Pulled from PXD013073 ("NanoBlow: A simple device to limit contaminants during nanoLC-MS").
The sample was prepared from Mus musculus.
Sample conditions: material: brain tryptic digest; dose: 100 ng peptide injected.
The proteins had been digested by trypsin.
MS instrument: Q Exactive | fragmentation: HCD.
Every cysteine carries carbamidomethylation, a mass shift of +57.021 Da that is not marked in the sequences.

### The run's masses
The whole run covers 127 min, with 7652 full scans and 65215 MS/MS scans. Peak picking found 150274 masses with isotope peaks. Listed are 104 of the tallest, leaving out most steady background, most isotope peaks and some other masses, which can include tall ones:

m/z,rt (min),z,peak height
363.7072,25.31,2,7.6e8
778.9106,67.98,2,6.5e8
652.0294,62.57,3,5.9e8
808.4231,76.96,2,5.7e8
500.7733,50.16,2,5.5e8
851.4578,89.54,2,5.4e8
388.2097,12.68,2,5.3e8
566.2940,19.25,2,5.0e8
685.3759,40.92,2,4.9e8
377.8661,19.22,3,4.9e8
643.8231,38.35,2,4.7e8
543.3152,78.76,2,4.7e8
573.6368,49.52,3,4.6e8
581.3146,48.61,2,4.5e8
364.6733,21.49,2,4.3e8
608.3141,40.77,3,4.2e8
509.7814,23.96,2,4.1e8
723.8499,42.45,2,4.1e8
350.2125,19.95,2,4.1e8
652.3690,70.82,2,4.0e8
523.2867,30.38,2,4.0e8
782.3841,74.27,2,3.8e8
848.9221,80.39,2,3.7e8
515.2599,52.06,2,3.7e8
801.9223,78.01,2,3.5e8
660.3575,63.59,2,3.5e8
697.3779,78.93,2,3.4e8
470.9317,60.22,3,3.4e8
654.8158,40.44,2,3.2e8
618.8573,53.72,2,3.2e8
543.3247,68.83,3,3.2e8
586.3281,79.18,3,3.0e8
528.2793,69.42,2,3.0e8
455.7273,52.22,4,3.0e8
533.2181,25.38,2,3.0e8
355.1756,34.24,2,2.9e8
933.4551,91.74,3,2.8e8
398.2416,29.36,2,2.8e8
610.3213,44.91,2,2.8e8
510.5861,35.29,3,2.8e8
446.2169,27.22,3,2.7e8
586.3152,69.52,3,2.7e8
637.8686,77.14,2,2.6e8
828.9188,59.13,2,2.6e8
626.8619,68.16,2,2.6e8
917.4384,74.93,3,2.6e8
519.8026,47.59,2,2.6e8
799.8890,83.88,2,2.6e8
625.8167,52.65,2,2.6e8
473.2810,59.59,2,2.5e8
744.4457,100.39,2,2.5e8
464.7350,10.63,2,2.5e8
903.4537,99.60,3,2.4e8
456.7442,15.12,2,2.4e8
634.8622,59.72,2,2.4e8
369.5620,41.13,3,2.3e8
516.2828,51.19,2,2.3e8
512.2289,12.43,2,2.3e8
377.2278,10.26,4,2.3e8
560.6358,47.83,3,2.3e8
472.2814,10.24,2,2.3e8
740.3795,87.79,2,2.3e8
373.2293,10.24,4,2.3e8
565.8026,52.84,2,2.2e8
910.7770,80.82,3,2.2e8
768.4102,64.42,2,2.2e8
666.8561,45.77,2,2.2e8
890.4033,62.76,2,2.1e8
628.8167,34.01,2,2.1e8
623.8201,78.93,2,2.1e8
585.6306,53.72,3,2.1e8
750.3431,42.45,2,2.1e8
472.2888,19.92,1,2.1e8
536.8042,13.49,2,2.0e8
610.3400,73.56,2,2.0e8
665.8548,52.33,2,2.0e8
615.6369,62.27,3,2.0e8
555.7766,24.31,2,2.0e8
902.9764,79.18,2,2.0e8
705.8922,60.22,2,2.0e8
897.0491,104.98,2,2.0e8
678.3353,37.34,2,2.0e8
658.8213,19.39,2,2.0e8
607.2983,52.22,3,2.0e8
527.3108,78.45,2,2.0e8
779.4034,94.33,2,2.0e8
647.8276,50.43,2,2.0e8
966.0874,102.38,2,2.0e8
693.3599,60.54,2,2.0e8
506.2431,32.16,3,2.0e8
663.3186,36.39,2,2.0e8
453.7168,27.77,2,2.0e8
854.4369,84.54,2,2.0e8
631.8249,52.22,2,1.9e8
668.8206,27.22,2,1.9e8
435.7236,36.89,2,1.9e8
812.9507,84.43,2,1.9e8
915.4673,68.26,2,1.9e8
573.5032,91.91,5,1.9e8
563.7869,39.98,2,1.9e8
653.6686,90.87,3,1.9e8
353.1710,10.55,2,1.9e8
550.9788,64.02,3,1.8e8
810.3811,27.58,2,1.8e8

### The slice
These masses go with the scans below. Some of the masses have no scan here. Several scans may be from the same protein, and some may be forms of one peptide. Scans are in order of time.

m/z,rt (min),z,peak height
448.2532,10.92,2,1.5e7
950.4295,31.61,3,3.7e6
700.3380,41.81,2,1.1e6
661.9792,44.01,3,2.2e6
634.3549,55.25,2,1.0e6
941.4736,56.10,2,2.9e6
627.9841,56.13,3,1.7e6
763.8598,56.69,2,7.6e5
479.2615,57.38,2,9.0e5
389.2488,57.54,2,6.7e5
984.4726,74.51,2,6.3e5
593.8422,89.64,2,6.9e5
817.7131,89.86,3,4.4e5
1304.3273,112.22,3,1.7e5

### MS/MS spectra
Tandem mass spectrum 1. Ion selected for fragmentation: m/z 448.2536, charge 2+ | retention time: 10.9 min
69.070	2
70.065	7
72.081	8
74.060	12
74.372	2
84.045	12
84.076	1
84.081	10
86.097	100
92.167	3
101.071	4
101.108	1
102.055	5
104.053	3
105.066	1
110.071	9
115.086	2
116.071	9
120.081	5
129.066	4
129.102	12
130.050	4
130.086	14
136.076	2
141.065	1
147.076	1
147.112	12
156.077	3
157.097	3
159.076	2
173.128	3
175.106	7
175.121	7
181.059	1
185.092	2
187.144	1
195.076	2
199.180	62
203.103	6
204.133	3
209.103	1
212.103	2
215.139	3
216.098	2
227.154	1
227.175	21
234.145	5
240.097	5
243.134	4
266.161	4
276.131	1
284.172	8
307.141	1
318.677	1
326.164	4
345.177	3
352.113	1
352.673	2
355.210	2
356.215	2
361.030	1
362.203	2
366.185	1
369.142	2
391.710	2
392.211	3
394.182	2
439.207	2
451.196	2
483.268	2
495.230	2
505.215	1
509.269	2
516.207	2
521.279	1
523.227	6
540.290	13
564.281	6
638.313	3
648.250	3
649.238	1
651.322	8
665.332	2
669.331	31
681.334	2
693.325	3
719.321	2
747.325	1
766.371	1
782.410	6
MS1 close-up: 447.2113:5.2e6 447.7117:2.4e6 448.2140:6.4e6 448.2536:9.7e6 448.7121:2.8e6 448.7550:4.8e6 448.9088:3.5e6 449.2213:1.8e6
Ranked matches:
  IIEGGAAHK 99%
From: Disks large homolog 4 (Dlg4, Q62108) (or a close relative)
Assignments: {"Imm-E-H2O": 84.045, "Imm-K-NH3": 84.081, "Imm-L/I": 86.097, "int. GA-CO": 101.071, "Imm-K": 101.108, "Imm-E": 102.055, "Imm-H": 110.071, "int. GA": 129.066, "y1-H2O": 129.102, "y1-NH3": 130.086, "y1": 147.112, "a2": 199.180, "int. AH": 209.103, "int. IE-CO": 215.139, "b2": 227.175, "int. IE": 243.134, "y2-H2O": 266.161, "y2": 284.172, "y7-H2O 2+": 326.164, "y3": 355.210, "b3": 356.215, "y8 2+": 391.710, "y5": 483.268, "y6": 540.290, "y7-H2O": 651.322, "y7": 669.331, "y8": 782.410}
Further peaks fit a co-eluting peptide: EQEFQSK (2+, m/z 448.21): y2 234.145, y3 362.203, y4 509.269, y5 638.313, y6 766.371

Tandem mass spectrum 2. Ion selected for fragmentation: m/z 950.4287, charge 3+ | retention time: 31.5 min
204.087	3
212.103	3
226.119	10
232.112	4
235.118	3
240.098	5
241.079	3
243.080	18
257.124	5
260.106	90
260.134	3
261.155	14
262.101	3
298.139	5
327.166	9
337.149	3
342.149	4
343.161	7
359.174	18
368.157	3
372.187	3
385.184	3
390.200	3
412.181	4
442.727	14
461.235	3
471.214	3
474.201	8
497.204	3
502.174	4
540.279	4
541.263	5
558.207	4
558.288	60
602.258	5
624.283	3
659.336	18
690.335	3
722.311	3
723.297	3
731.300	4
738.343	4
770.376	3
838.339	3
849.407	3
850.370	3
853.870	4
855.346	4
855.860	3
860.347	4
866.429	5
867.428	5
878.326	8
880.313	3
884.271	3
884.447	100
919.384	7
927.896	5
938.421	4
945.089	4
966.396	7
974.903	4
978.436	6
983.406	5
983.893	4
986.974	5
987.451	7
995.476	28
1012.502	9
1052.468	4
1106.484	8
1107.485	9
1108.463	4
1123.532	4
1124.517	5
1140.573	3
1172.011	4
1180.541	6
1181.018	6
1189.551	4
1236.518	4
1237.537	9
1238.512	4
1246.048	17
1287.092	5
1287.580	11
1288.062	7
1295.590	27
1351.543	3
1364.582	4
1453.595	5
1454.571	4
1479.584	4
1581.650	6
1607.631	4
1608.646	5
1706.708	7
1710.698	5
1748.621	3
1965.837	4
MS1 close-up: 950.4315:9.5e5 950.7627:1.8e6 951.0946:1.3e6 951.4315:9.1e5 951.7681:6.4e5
Ranked matches:
  MQVDQEEPHTEEQQQQPQTPAENK 99%
From: Heat shock 70 kDa protein 4 (Hspa4, Q61316)
Assignments: {"int. QP": 226.119, "a2": 232.112, "int. PH": 235.118, "b2-NH3": 243.080, "int. QQ": 257.124, "b2": 260.106, "y2": 261.155, "int. PAE": 298.139, "int. PQT": 327.166, "b3-NH3": 342.149, "int. QVD": 343.161, "b3": 359.174, "int. HTE": 368.157, "y3-H2O": 372.187, "int. QQQ": 385.184, "y3": 390.200, "int. PAEN": 412.181, "y8 2+": 442.727, "y4": 461.235, "b4": 474.201, "int. DQEE": 502.174, "y5-H2O": 540.279, "y5-NH3": 541.263, "y5": 558.288, "b5": 602.258, "y6": 659.336, "y12-NH3 2+": 690.335, "int. PHTEEQ": 722.311, "b6": 731.300, "y7-NH3": 770.376, "b14 2+": 855.346, "b7": 860.347, "y8-H2O": 866.429, "y8-NH3": 867.428, "y8": 884.447, "b15 2+": 919.384, "y16-NH3 2+": 938.421, "b16-NH3 2+": 974.903, "b16 2+": 983.406, "y17 2+": 995.476, "y9": 1012.502, "y10-NH3": 1123.532, "y19 2+": 1124.517, "y10": 1140.573, "y21-NH3 2+": 1237.537, "y21 2+": 1246.048, "y22-NH3 2+": 1287.092, "y22 2+": 1295.590, "b12": 1453.595, "b13": 1581.650, "b16": 1965.837}

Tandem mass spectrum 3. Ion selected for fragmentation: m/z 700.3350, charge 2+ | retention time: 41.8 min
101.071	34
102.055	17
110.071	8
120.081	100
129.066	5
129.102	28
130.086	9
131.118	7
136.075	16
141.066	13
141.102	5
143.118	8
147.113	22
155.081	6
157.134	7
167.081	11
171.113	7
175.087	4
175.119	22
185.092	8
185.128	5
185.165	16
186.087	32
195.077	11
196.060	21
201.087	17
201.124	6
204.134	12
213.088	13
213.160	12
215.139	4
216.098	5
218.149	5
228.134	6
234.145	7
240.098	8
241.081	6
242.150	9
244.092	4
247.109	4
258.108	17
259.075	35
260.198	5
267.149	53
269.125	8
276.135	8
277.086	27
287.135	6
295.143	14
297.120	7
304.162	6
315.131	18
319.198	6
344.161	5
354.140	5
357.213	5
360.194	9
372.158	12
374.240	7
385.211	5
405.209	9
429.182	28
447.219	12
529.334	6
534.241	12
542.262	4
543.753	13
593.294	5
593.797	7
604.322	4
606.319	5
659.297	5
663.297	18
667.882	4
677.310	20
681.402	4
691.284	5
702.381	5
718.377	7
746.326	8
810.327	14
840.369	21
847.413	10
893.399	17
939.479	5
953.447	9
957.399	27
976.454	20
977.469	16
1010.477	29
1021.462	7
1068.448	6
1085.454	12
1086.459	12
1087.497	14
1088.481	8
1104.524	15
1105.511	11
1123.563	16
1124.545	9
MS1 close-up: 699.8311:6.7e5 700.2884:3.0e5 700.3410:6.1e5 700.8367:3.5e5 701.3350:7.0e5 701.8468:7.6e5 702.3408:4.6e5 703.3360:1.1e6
Ranked matches:
  EM(+15.99)LGLYTENEGK 90%
From: a variant or close relative of Heat shock 70 kDa protein 4 (Hspa4, Q61316)
Assignments: {"a1": 102.055, "y1-H2O": 129.102, "y1-NH3": 130.086, "Imm-Y": 136.075, "y1": 147.113, "y2": 204.134, "b2-CH4SO": 213.088, "b2-H2O": 259.075, "b2": 277.086, "b3-H2O": 372.158, "b4-H2O": 429.182, "y4": 447.219, "b5-H2O": 542.262, "y6-H2O": 659.297, "y6": 677.310, "y7": 840.369, "y9": 1010.477, "y10": 1123.563}

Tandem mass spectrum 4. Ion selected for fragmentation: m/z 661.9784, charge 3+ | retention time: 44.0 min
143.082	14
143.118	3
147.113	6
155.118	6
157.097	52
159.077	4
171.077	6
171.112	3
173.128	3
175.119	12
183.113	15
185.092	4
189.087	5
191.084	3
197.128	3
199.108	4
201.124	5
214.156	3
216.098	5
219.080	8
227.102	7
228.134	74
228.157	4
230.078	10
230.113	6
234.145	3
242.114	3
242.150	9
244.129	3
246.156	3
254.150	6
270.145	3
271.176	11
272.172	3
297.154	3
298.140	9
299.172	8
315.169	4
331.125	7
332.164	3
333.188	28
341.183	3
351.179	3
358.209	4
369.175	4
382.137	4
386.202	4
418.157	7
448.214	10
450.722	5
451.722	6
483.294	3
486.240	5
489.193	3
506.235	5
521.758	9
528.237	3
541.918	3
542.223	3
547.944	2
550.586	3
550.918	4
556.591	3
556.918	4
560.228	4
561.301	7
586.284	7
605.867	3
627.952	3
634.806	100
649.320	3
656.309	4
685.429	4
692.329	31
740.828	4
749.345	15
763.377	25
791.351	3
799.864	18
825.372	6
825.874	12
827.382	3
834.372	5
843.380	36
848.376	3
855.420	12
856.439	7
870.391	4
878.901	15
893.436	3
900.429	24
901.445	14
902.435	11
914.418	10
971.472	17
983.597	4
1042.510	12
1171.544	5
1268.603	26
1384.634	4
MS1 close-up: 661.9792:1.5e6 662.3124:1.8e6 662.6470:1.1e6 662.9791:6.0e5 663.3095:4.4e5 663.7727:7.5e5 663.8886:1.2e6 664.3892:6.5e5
Ranked matches:
  GVAASTNDPEAAHAMLDSAR 99%
From: Talin-2 (Tln2, Q71LX4)
Assignments: {"int. AA": 143.082, "int. VA-CO": 143.118, "b2": 157.097, "int. AS": 159.077, "int. ST-H2O": 171.077, "int. VA": 171.112, "y1": 175.119, "int. ST": 189.087, "int. PE-CO": 199.108, "y4-NH3 2+": 216.098, "int. PE": 227.102, "b3": 228.134, "int. ND": 230.078, "int. AAS": 230.113, "int. VAA": 242.150, "y2": 246.156, "a4": 271.176, "int. PEA": 298.140, "b4": 299.172, "int. TND": 331.125, "y3": 333.188, "int. AAHA": 351.179, "a5": 358.209, "int. PEAA": 369.175, "b5": 386.202, "int. STND": 418.157, "y4": 448.214, "y8 2+": 450.722, "y9 2+": 486.240, "int. PEAAH": 506.235, "y10 2+": 521.758, "y5": 561.301, "y11 2+": 586.284, "y12 2+": 634.806, "y14-NH3 2+": 740.828, "y14 2+": 749.345, "y7": 763.377, "y15-NH3 2+": 791.351, "y15 2+": 799.864, "y16-H2O 2+": 834.372, "y16 2+": 843.380, "y17-NH3 2+": 870.391, "y17 2+": 878.901, "y8": 900.429, "y18 2+": 914.418, "y9": 971.472, "y10": 1042.510, "y11": 1171.544, "y12": 1268.603}

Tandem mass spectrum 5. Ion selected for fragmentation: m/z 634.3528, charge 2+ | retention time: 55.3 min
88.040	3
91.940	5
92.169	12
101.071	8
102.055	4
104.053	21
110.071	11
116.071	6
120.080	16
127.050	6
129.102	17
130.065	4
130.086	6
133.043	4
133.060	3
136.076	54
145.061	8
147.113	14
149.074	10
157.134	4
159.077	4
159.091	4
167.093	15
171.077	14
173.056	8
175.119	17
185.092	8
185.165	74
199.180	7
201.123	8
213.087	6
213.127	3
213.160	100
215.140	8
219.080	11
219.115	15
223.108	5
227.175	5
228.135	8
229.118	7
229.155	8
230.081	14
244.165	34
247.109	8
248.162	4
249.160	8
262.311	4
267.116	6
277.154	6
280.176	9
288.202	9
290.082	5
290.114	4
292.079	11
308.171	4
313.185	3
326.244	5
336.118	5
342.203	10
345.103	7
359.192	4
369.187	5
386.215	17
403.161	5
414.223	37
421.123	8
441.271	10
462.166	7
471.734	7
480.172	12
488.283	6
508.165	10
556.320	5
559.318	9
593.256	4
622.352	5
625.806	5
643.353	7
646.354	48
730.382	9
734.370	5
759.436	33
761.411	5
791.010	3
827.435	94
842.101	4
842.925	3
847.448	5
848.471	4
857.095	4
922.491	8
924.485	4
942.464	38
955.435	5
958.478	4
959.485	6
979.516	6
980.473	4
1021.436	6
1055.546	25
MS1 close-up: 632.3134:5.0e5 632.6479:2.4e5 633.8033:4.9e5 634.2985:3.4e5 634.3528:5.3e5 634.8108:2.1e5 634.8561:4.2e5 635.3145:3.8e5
Ranked matches:
  VLIDPSSGLPNR 99%
From: Proteasome inhibitor PI31 subunit (Psmf1, Q8BHL8)
Assignments: {"Imm-D": 88.040, "y1": 175.119, "a2": 185.165, "b2": 213.160, "b3": 326.244, "int. LID": 342.203, "y3-NH3": 369.187, "y3": 386.215, "y8 2+": 414.223, "b4": 441.271, "y9 2+": 471.734, "y5": 556.320, "y6": 643.353, "y7": 730.382, "y8": 827.435, "y9": 942.464, "y10": 1055.546}

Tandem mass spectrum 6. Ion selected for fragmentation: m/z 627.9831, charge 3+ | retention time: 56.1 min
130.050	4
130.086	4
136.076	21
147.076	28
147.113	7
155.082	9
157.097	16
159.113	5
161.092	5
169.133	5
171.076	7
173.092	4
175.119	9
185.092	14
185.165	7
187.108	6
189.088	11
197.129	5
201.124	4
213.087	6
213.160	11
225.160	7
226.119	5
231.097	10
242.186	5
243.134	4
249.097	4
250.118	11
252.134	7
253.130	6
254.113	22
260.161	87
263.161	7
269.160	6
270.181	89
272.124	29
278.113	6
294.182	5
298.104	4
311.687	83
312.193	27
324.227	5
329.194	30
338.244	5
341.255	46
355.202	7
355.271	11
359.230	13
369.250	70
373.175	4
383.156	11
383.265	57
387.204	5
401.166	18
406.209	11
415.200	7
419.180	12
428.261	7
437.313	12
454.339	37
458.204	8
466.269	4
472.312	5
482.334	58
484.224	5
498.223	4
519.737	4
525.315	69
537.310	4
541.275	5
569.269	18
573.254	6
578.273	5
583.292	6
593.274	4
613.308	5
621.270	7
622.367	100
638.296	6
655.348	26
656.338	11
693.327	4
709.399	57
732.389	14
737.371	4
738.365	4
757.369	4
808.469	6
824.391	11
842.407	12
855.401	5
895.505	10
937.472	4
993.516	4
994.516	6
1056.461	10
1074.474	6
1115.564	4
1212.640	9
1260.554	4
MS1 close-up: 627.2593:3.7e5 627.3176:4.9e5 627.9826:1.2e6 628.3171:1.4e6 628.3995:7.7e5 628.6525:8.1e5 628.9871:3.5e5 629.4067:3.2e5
Ranked matches:
  STTEPGPPGYSVSPPVPGR 99%
From: Hepatic and glial cell adhesion molecule (Hepacam, Q640R3)
Assignments: {"Imm-Y": 136.076, "a2": 161.092, "b2-H2O": 171.076, "y1": 175.119, "b2": 189.088, "int. PGP": 252.134, "y5 2+": 263.161, "b3-H2O": 272.124, "int. PPV": 294.182, "y6 2+": 311.687, "y3": 329.194, "y7 2+": 355.202, "b4-H2O": 401.166, "int. PGPPG": 406.209, "int. PPGY": 415.200, "b4": 419.180, "y4": 428.261, "b5-H2O": 498.223, "y5": 525.315, "int. PGPPGY": 569.269, "b6": 573.254, "y6": 622.367, "y13 2+": 655.348, "y7": 709.399, "y15 2+": 732.389, "y8": 808.469, "y9": 895.505, "b11-H2O": 1056.461, "b11": 1074.474, "y12": 1212.640}

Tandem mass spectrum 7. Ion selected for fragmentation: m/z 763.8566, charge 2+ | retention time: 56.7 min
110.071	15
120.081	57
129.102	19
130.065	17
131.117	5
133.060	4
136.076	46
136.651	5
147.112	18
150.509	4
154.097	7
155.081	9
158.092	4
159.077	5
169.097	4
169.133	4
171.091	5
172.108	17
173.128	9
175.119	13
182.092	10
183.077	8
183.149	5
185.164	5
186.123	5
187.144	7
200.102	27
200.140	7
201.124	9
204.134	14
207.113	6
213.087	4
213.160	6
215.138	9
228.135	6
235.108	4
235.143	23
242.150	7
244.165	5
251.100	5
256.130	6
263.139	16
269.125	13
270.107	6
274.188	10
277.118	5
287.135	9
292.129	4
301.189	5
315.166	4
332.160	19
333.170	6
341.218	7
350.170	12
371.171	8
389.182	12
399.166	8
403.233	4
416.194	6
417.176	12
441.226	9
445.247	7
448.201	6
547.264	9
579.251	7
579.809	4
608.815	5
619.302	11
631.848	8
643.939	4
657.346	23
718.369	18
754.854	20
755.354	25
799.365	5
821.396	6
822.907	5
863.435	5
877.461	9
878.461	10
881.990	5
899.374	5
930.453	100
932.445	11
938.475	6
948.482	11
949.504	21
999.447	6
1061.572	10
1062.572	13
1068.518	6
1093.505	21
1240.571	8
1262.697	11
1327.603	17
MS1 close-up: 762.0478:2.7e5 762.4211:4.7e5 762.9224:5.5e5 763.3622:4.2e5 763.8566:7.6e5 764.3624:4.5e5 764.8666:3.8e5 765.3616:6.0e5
Ranked matches:
  QASFYPDVSEEVR 99%
From: Talin-2 (Tln2, Q71LX4)
Assignments: {"Imm-F": 120.081, "Imm-Y": 136.076, "y1-NH3": 158.092, "int. AS": 159.077, "a2": 172.108, "y1": 175.119, "b2-H2O": 182.092, "b2-NH3": 183.077, "b2": 200.102, "int. SF-CO": 207.113, "int. PD": 213.087, "int. SF": 235.108, "b3-H2O": 269.125, "b3-NH3": 270.107, "y2": 274.188, "b3": 287.135, "y3": 403.233, "b4-H2O": 416.194, "b4-NH3": 417.176, "y9 2+": 547.264, "b5-H2O": 579.251, "y5": 619.302, "y6": 718.369, "parent-H2O 2+": 754.854, "parent-NH3 2+": 755.354, "y8": 930.453, "y9": 1093.505, "y10": 1240.571, "y11": 1327.603}

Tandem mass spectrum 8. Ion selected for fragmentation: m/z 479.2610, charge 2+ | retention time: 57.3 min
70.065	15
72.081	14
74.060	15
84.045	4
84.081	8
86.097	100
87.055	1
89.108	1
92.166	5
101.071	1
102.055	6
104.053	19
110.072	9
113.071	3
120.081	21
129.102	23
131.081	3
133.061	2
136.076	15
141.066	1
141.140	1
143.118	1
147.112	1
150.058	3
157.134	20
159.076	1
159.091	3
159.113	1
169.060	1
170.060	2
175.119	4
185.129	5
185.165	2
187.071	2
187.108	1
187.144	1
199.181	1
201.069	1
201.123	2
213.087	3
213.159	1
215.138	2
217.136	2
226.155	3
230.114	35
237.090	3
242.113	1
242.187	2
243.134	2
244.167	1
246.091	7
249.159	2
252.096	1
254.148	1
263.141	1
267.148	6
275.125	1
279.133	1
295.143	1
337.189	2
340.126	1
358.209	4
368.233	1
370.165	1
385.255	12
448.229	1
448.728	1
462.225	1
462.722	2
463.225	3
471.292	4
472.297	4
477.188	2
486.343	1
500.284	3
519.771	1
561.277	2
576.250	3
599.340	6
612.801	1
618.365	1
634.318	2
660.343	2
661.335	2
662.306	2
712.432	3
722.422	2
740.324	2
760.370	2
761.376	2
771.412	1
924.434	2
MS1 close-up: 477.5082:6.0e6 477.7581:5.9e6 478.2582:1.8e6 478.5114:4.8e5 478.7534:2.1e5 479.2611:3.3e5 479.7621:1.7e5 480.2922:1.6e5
Ranked matches:
  GGMIVDPLR 55%
From: Proteasome inhibitor PI31 subunit (Psmf1, Q8BHL8), if the peptide is right
Assignments: {"Imm-P": 70.065, "Imm-V": 72.081, "Imm-L/I": 86.097, "a2": 87.055, "Imm-M": 104.053, "y1": 175.119, "b3": 246.091, "y3-NH3": 368.233, "y3": 385.255, "y4": 500.284, "y6": 712.432}

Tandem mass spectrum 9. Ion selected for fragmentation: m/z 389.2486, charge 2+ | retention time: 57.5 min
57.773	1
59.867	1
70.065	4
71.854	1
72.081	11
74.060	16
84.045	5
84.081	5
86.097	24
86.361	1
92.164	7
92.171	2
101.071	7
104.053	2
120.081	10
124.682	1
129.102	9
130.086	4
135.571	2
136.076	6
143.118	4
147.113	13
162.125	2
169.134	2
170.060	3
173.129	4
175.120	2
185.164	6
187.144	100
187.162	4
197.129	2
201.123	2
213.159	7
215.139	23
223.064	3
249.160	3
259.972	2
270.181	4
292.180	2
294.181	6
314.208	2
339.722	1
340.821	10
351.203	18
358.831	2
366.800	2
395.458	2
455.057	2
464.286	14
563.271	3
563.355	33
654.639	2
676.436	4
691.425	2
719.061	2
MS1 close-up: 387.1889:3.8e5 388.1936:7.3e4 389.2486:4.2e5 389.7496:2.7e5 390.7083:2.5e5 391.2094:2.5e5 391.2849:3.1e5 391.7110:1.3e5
Ranked matches:
  TLVLGFK 99%
From: Solute carrier family 12 member 2 (Slc12a2, P55012)
Assignments: {"Imm-V": 72.081, "a1": 74.060, "Imm-K-NH3": 84.081, "Imm-L/I": 86.097, "Imm-F": 120.081, "y1-H2O": 129.102, "y1-NH3": 130.086, "y1": 147.113, "int. LV-CO": 185.164, "a2": 187.144, "b2-H2O": 197.129, "int. LV": 213.159, "b2": 215.139, "int. VLG": 270.181, "y2": 294.181, "b3": 314.208, "y3": 351.203, "y4": 464.286, "y5": 563.355, "y6": 676.436}

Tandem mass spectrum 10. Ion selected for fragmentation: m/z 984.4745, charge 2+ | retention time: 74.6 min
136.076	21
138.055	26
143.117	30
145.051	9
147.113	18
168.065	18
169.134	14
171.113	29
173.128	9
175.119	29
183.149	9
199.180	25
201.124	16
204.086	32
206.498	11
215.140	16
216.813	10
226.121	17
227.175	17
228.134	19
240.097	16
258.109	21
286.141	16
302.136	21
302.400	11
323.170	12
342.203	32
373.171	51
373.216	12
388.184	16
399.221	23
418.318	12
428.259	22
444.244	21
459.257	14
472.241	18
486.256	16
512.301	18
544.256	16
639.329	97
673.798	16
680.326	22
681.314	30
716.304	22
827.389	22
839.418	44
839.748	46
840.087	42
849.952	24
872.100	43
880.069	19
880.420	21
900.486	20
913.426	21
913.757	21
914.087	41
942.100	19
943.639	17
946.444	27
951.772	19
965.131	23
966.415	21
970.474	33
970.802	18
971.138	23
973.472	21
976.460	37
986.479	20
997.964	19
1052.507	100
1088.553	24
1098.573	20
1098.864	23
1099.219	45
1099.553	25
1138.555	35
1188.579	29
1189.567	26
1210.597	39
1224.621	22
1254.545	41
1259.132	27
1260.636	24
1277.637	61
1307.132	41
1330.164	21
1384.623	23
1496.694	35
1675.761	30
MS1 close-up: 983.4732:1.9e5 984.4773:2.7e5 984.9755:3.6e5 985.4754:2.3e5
Ranked matches:
  AVSDVLESDPQFGFEEAK 90%
From: 4'-phosphopantetheine phosphatase (Pank4, Q80YV4)
Assignments: {"a2": 143.117, "y1": 147.113, "b2": 171.113, "y2-NH3": 201.124, "b4": 373.171, "a5": 444.244, "b5": 472.241, "y6": 680.326, "y7": 827.389, "y9": 1052.507, "y13": 1496.694}

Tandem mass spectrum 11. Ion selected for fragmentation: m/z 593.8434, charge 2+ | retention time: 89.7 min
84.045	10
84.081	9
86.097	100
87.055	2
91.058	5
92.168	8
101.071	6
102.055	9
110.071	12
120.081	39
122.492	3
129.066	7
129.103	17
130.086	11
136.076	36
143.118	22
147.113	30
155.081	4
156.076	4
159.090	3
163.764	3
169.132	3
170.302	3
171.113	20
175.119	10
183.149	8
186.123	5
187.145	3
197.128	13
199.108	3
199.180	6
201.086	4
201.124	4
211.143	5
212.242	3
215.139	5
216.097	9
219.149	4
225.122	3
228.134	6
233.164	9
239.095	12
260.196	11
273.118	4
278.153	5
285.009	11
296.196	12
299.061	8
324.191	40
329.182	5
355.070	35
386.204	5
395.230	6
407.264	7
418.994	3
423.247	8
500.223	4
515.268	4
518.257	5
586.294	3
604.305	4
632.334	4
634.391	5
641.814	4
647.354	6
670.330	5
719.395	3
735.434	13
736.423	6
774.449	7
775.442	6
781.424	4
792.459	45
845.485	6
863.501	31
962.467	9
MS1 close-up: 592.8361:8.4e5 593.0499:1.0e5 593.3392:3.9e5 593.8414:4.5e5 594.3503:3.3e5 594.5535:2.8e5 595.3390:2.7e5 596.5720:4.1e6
Ranked matches:
  (-17.03)-QIVAGTNLFIK 99%
From: Cystatin-B (Cstb, Q62426)
Assignments: {"a1": 84.045, "Imm-K-NH3": 84.081, "Imm-L/I": 86.097, "Imm-N": 87.055, "Imm-Q": 101.071, "Imm-F": 120.081, "int. AG": 129.066, "y1-H2O": 129.103, "y1-NH3": 130.086, "int. VA-CO": 143.118, "y1": 147.113, "int. VA": 171.113, "a2": 197.128, "int. TN": 216.097, "b2": 225.122, "int. NL": 228.134, "y2": 260.196, "int. GTN": 273.118, "a3": 296.196, "b3": 324.191, "int. TNL": 329.182, "int. GTNL": 386.204, "b4": 395.230, "y3": 407.264, "y8-H2O 2+": 423.247, "y5": 634.391, "y6": 735.434, "y7-H2O": 774.449, "y7": 792.459, "y8-H2O": 845.485, "y8": 863.501}

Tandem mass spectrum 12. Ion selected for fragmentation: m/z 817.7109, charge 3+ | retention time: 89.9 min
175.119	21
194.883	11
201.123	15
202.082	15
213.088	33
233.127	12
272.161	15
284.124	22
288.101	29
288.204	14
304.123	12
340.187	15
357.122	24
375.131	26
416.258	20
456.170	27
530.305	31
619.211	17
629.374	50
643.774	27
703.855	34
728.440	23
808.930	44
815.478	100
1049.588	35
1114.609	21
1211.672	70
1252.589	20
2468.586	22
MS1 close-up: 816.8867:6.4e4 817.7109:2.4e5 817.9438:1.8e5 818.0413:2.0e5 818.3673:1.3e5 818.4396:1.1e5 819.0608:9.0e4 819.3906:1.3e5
Ranked matches:
  (+42.01)-MNSSSSTMNEEPDALSVVNQLR 99%
From: Armadillo repeat-containing protein 1 (Armc1, Q9D7A8)
Assignments: {"y1": 175.119, "int. LS": 201.123, "int. NS": 202.082, "int. PD": 213.088, "int. ALS": 272.161, "int. PDA": 284.124, "b2": 288.101, "y2": 288.204, "b3-H2O": 357.122, "b3": 375.131, "y3": 416.258, "y4": 530.305, "b6-NH3": 619.211, "y5": 629.374, "y6": 728.440, "y7": 815.478, "y10": 1114.609, "y11": 1211.672}

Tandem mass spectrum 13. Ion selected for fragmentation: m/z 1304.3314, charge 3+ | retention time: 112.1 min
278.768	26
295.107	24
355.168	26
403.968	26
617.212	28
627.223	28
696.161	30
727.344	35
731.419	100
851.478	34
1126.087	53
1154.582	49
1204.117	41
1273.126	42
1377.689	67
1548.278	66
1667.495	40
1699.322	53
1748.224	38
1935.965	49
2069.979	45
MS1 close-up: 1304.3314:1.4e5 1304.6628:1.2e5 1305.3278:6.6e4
Ranked matches:
  ALCGLTEAAAQAAYLVGISDPN(+0.98)SQAGHQGLVDPIQFAR 30%
  ALCGLTEAAAQAAYLVGISDPNSQ(+0.98)AGHQGLVDPIQFAR 15%
  ALCGLTEAAAQAAYLVGISDPNSQAGHQ(+0.98)GLVDPIQFAR 10%
Same sequence; the site is what is uncertain.
From: Talin-2 (Tln2, Q71LX4), if the peptide is right
Assignments under the best match: {"b7-H2O": 727.344, "y6": 731.419, "y22 2+": 1154.582, "y23 2+": 1204.117, "y26 2+": 1377.689, "y30 2+": 1548.278, "y18": 1935.965}

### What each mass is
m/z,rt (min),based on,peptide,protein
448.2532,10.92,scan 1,IIEGGAAHK,Dlg4 (or a close relative)
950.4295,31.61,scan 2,MQVDQEEPHTEEQQQQPQTPAENK,Hspa4
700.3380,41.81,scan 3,EM(+15.99)LGLYTENEGK,a variant or close relative of Hspa4
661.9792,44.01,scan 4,GVAASTNDPEAAHAMLDSAR,Tln2
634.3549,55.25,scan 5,VLIDPSSGLPNR,Psmf1
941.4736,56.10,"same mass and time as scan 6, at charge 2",STTEPGPPGYSVSPPVPGR,Hepacam
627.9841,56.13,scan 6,STTEPGPPGYSVSPPVPGR,Hepacam
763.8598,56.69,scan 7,QASFYPDVSEEVR,Tln2
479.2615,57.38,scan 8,GGMIVDPLR (uncertain),"Psmf1, if the peptide is right"
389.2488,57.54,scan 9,TLVLGFK,Slc12a2
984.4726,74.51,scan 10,AVSDVLESDPQFGFEEAK,Pank4
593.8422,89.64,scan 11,(-17.03)-QIVAGTNLFIK,Cstb
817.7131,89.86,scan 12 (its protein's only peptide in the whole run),(+42.01)-MNSSSSTMNEEPDALSVVNQLR,Armc1 (rests on one peptide)
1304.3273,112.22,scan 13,ALCGLTEAAAQAAYLVGISDPN(+0.98)SQAGHQGLVDPIQFAR (only a guess),"Tln2, if the peptide is right"

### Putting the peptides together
- Scans 2 and 3: 2 peptides of Heat shock 70 kDa protein 4 (Hspa4, Q61316) or of its close relatives.
- Scans 4 and 7: 2 peptides of Talin-2 (Tln2, Q71LX4). These scans cover residues 1140-1159 and 2133-2145 of its 2375 residues. Scan 13 may belong here too.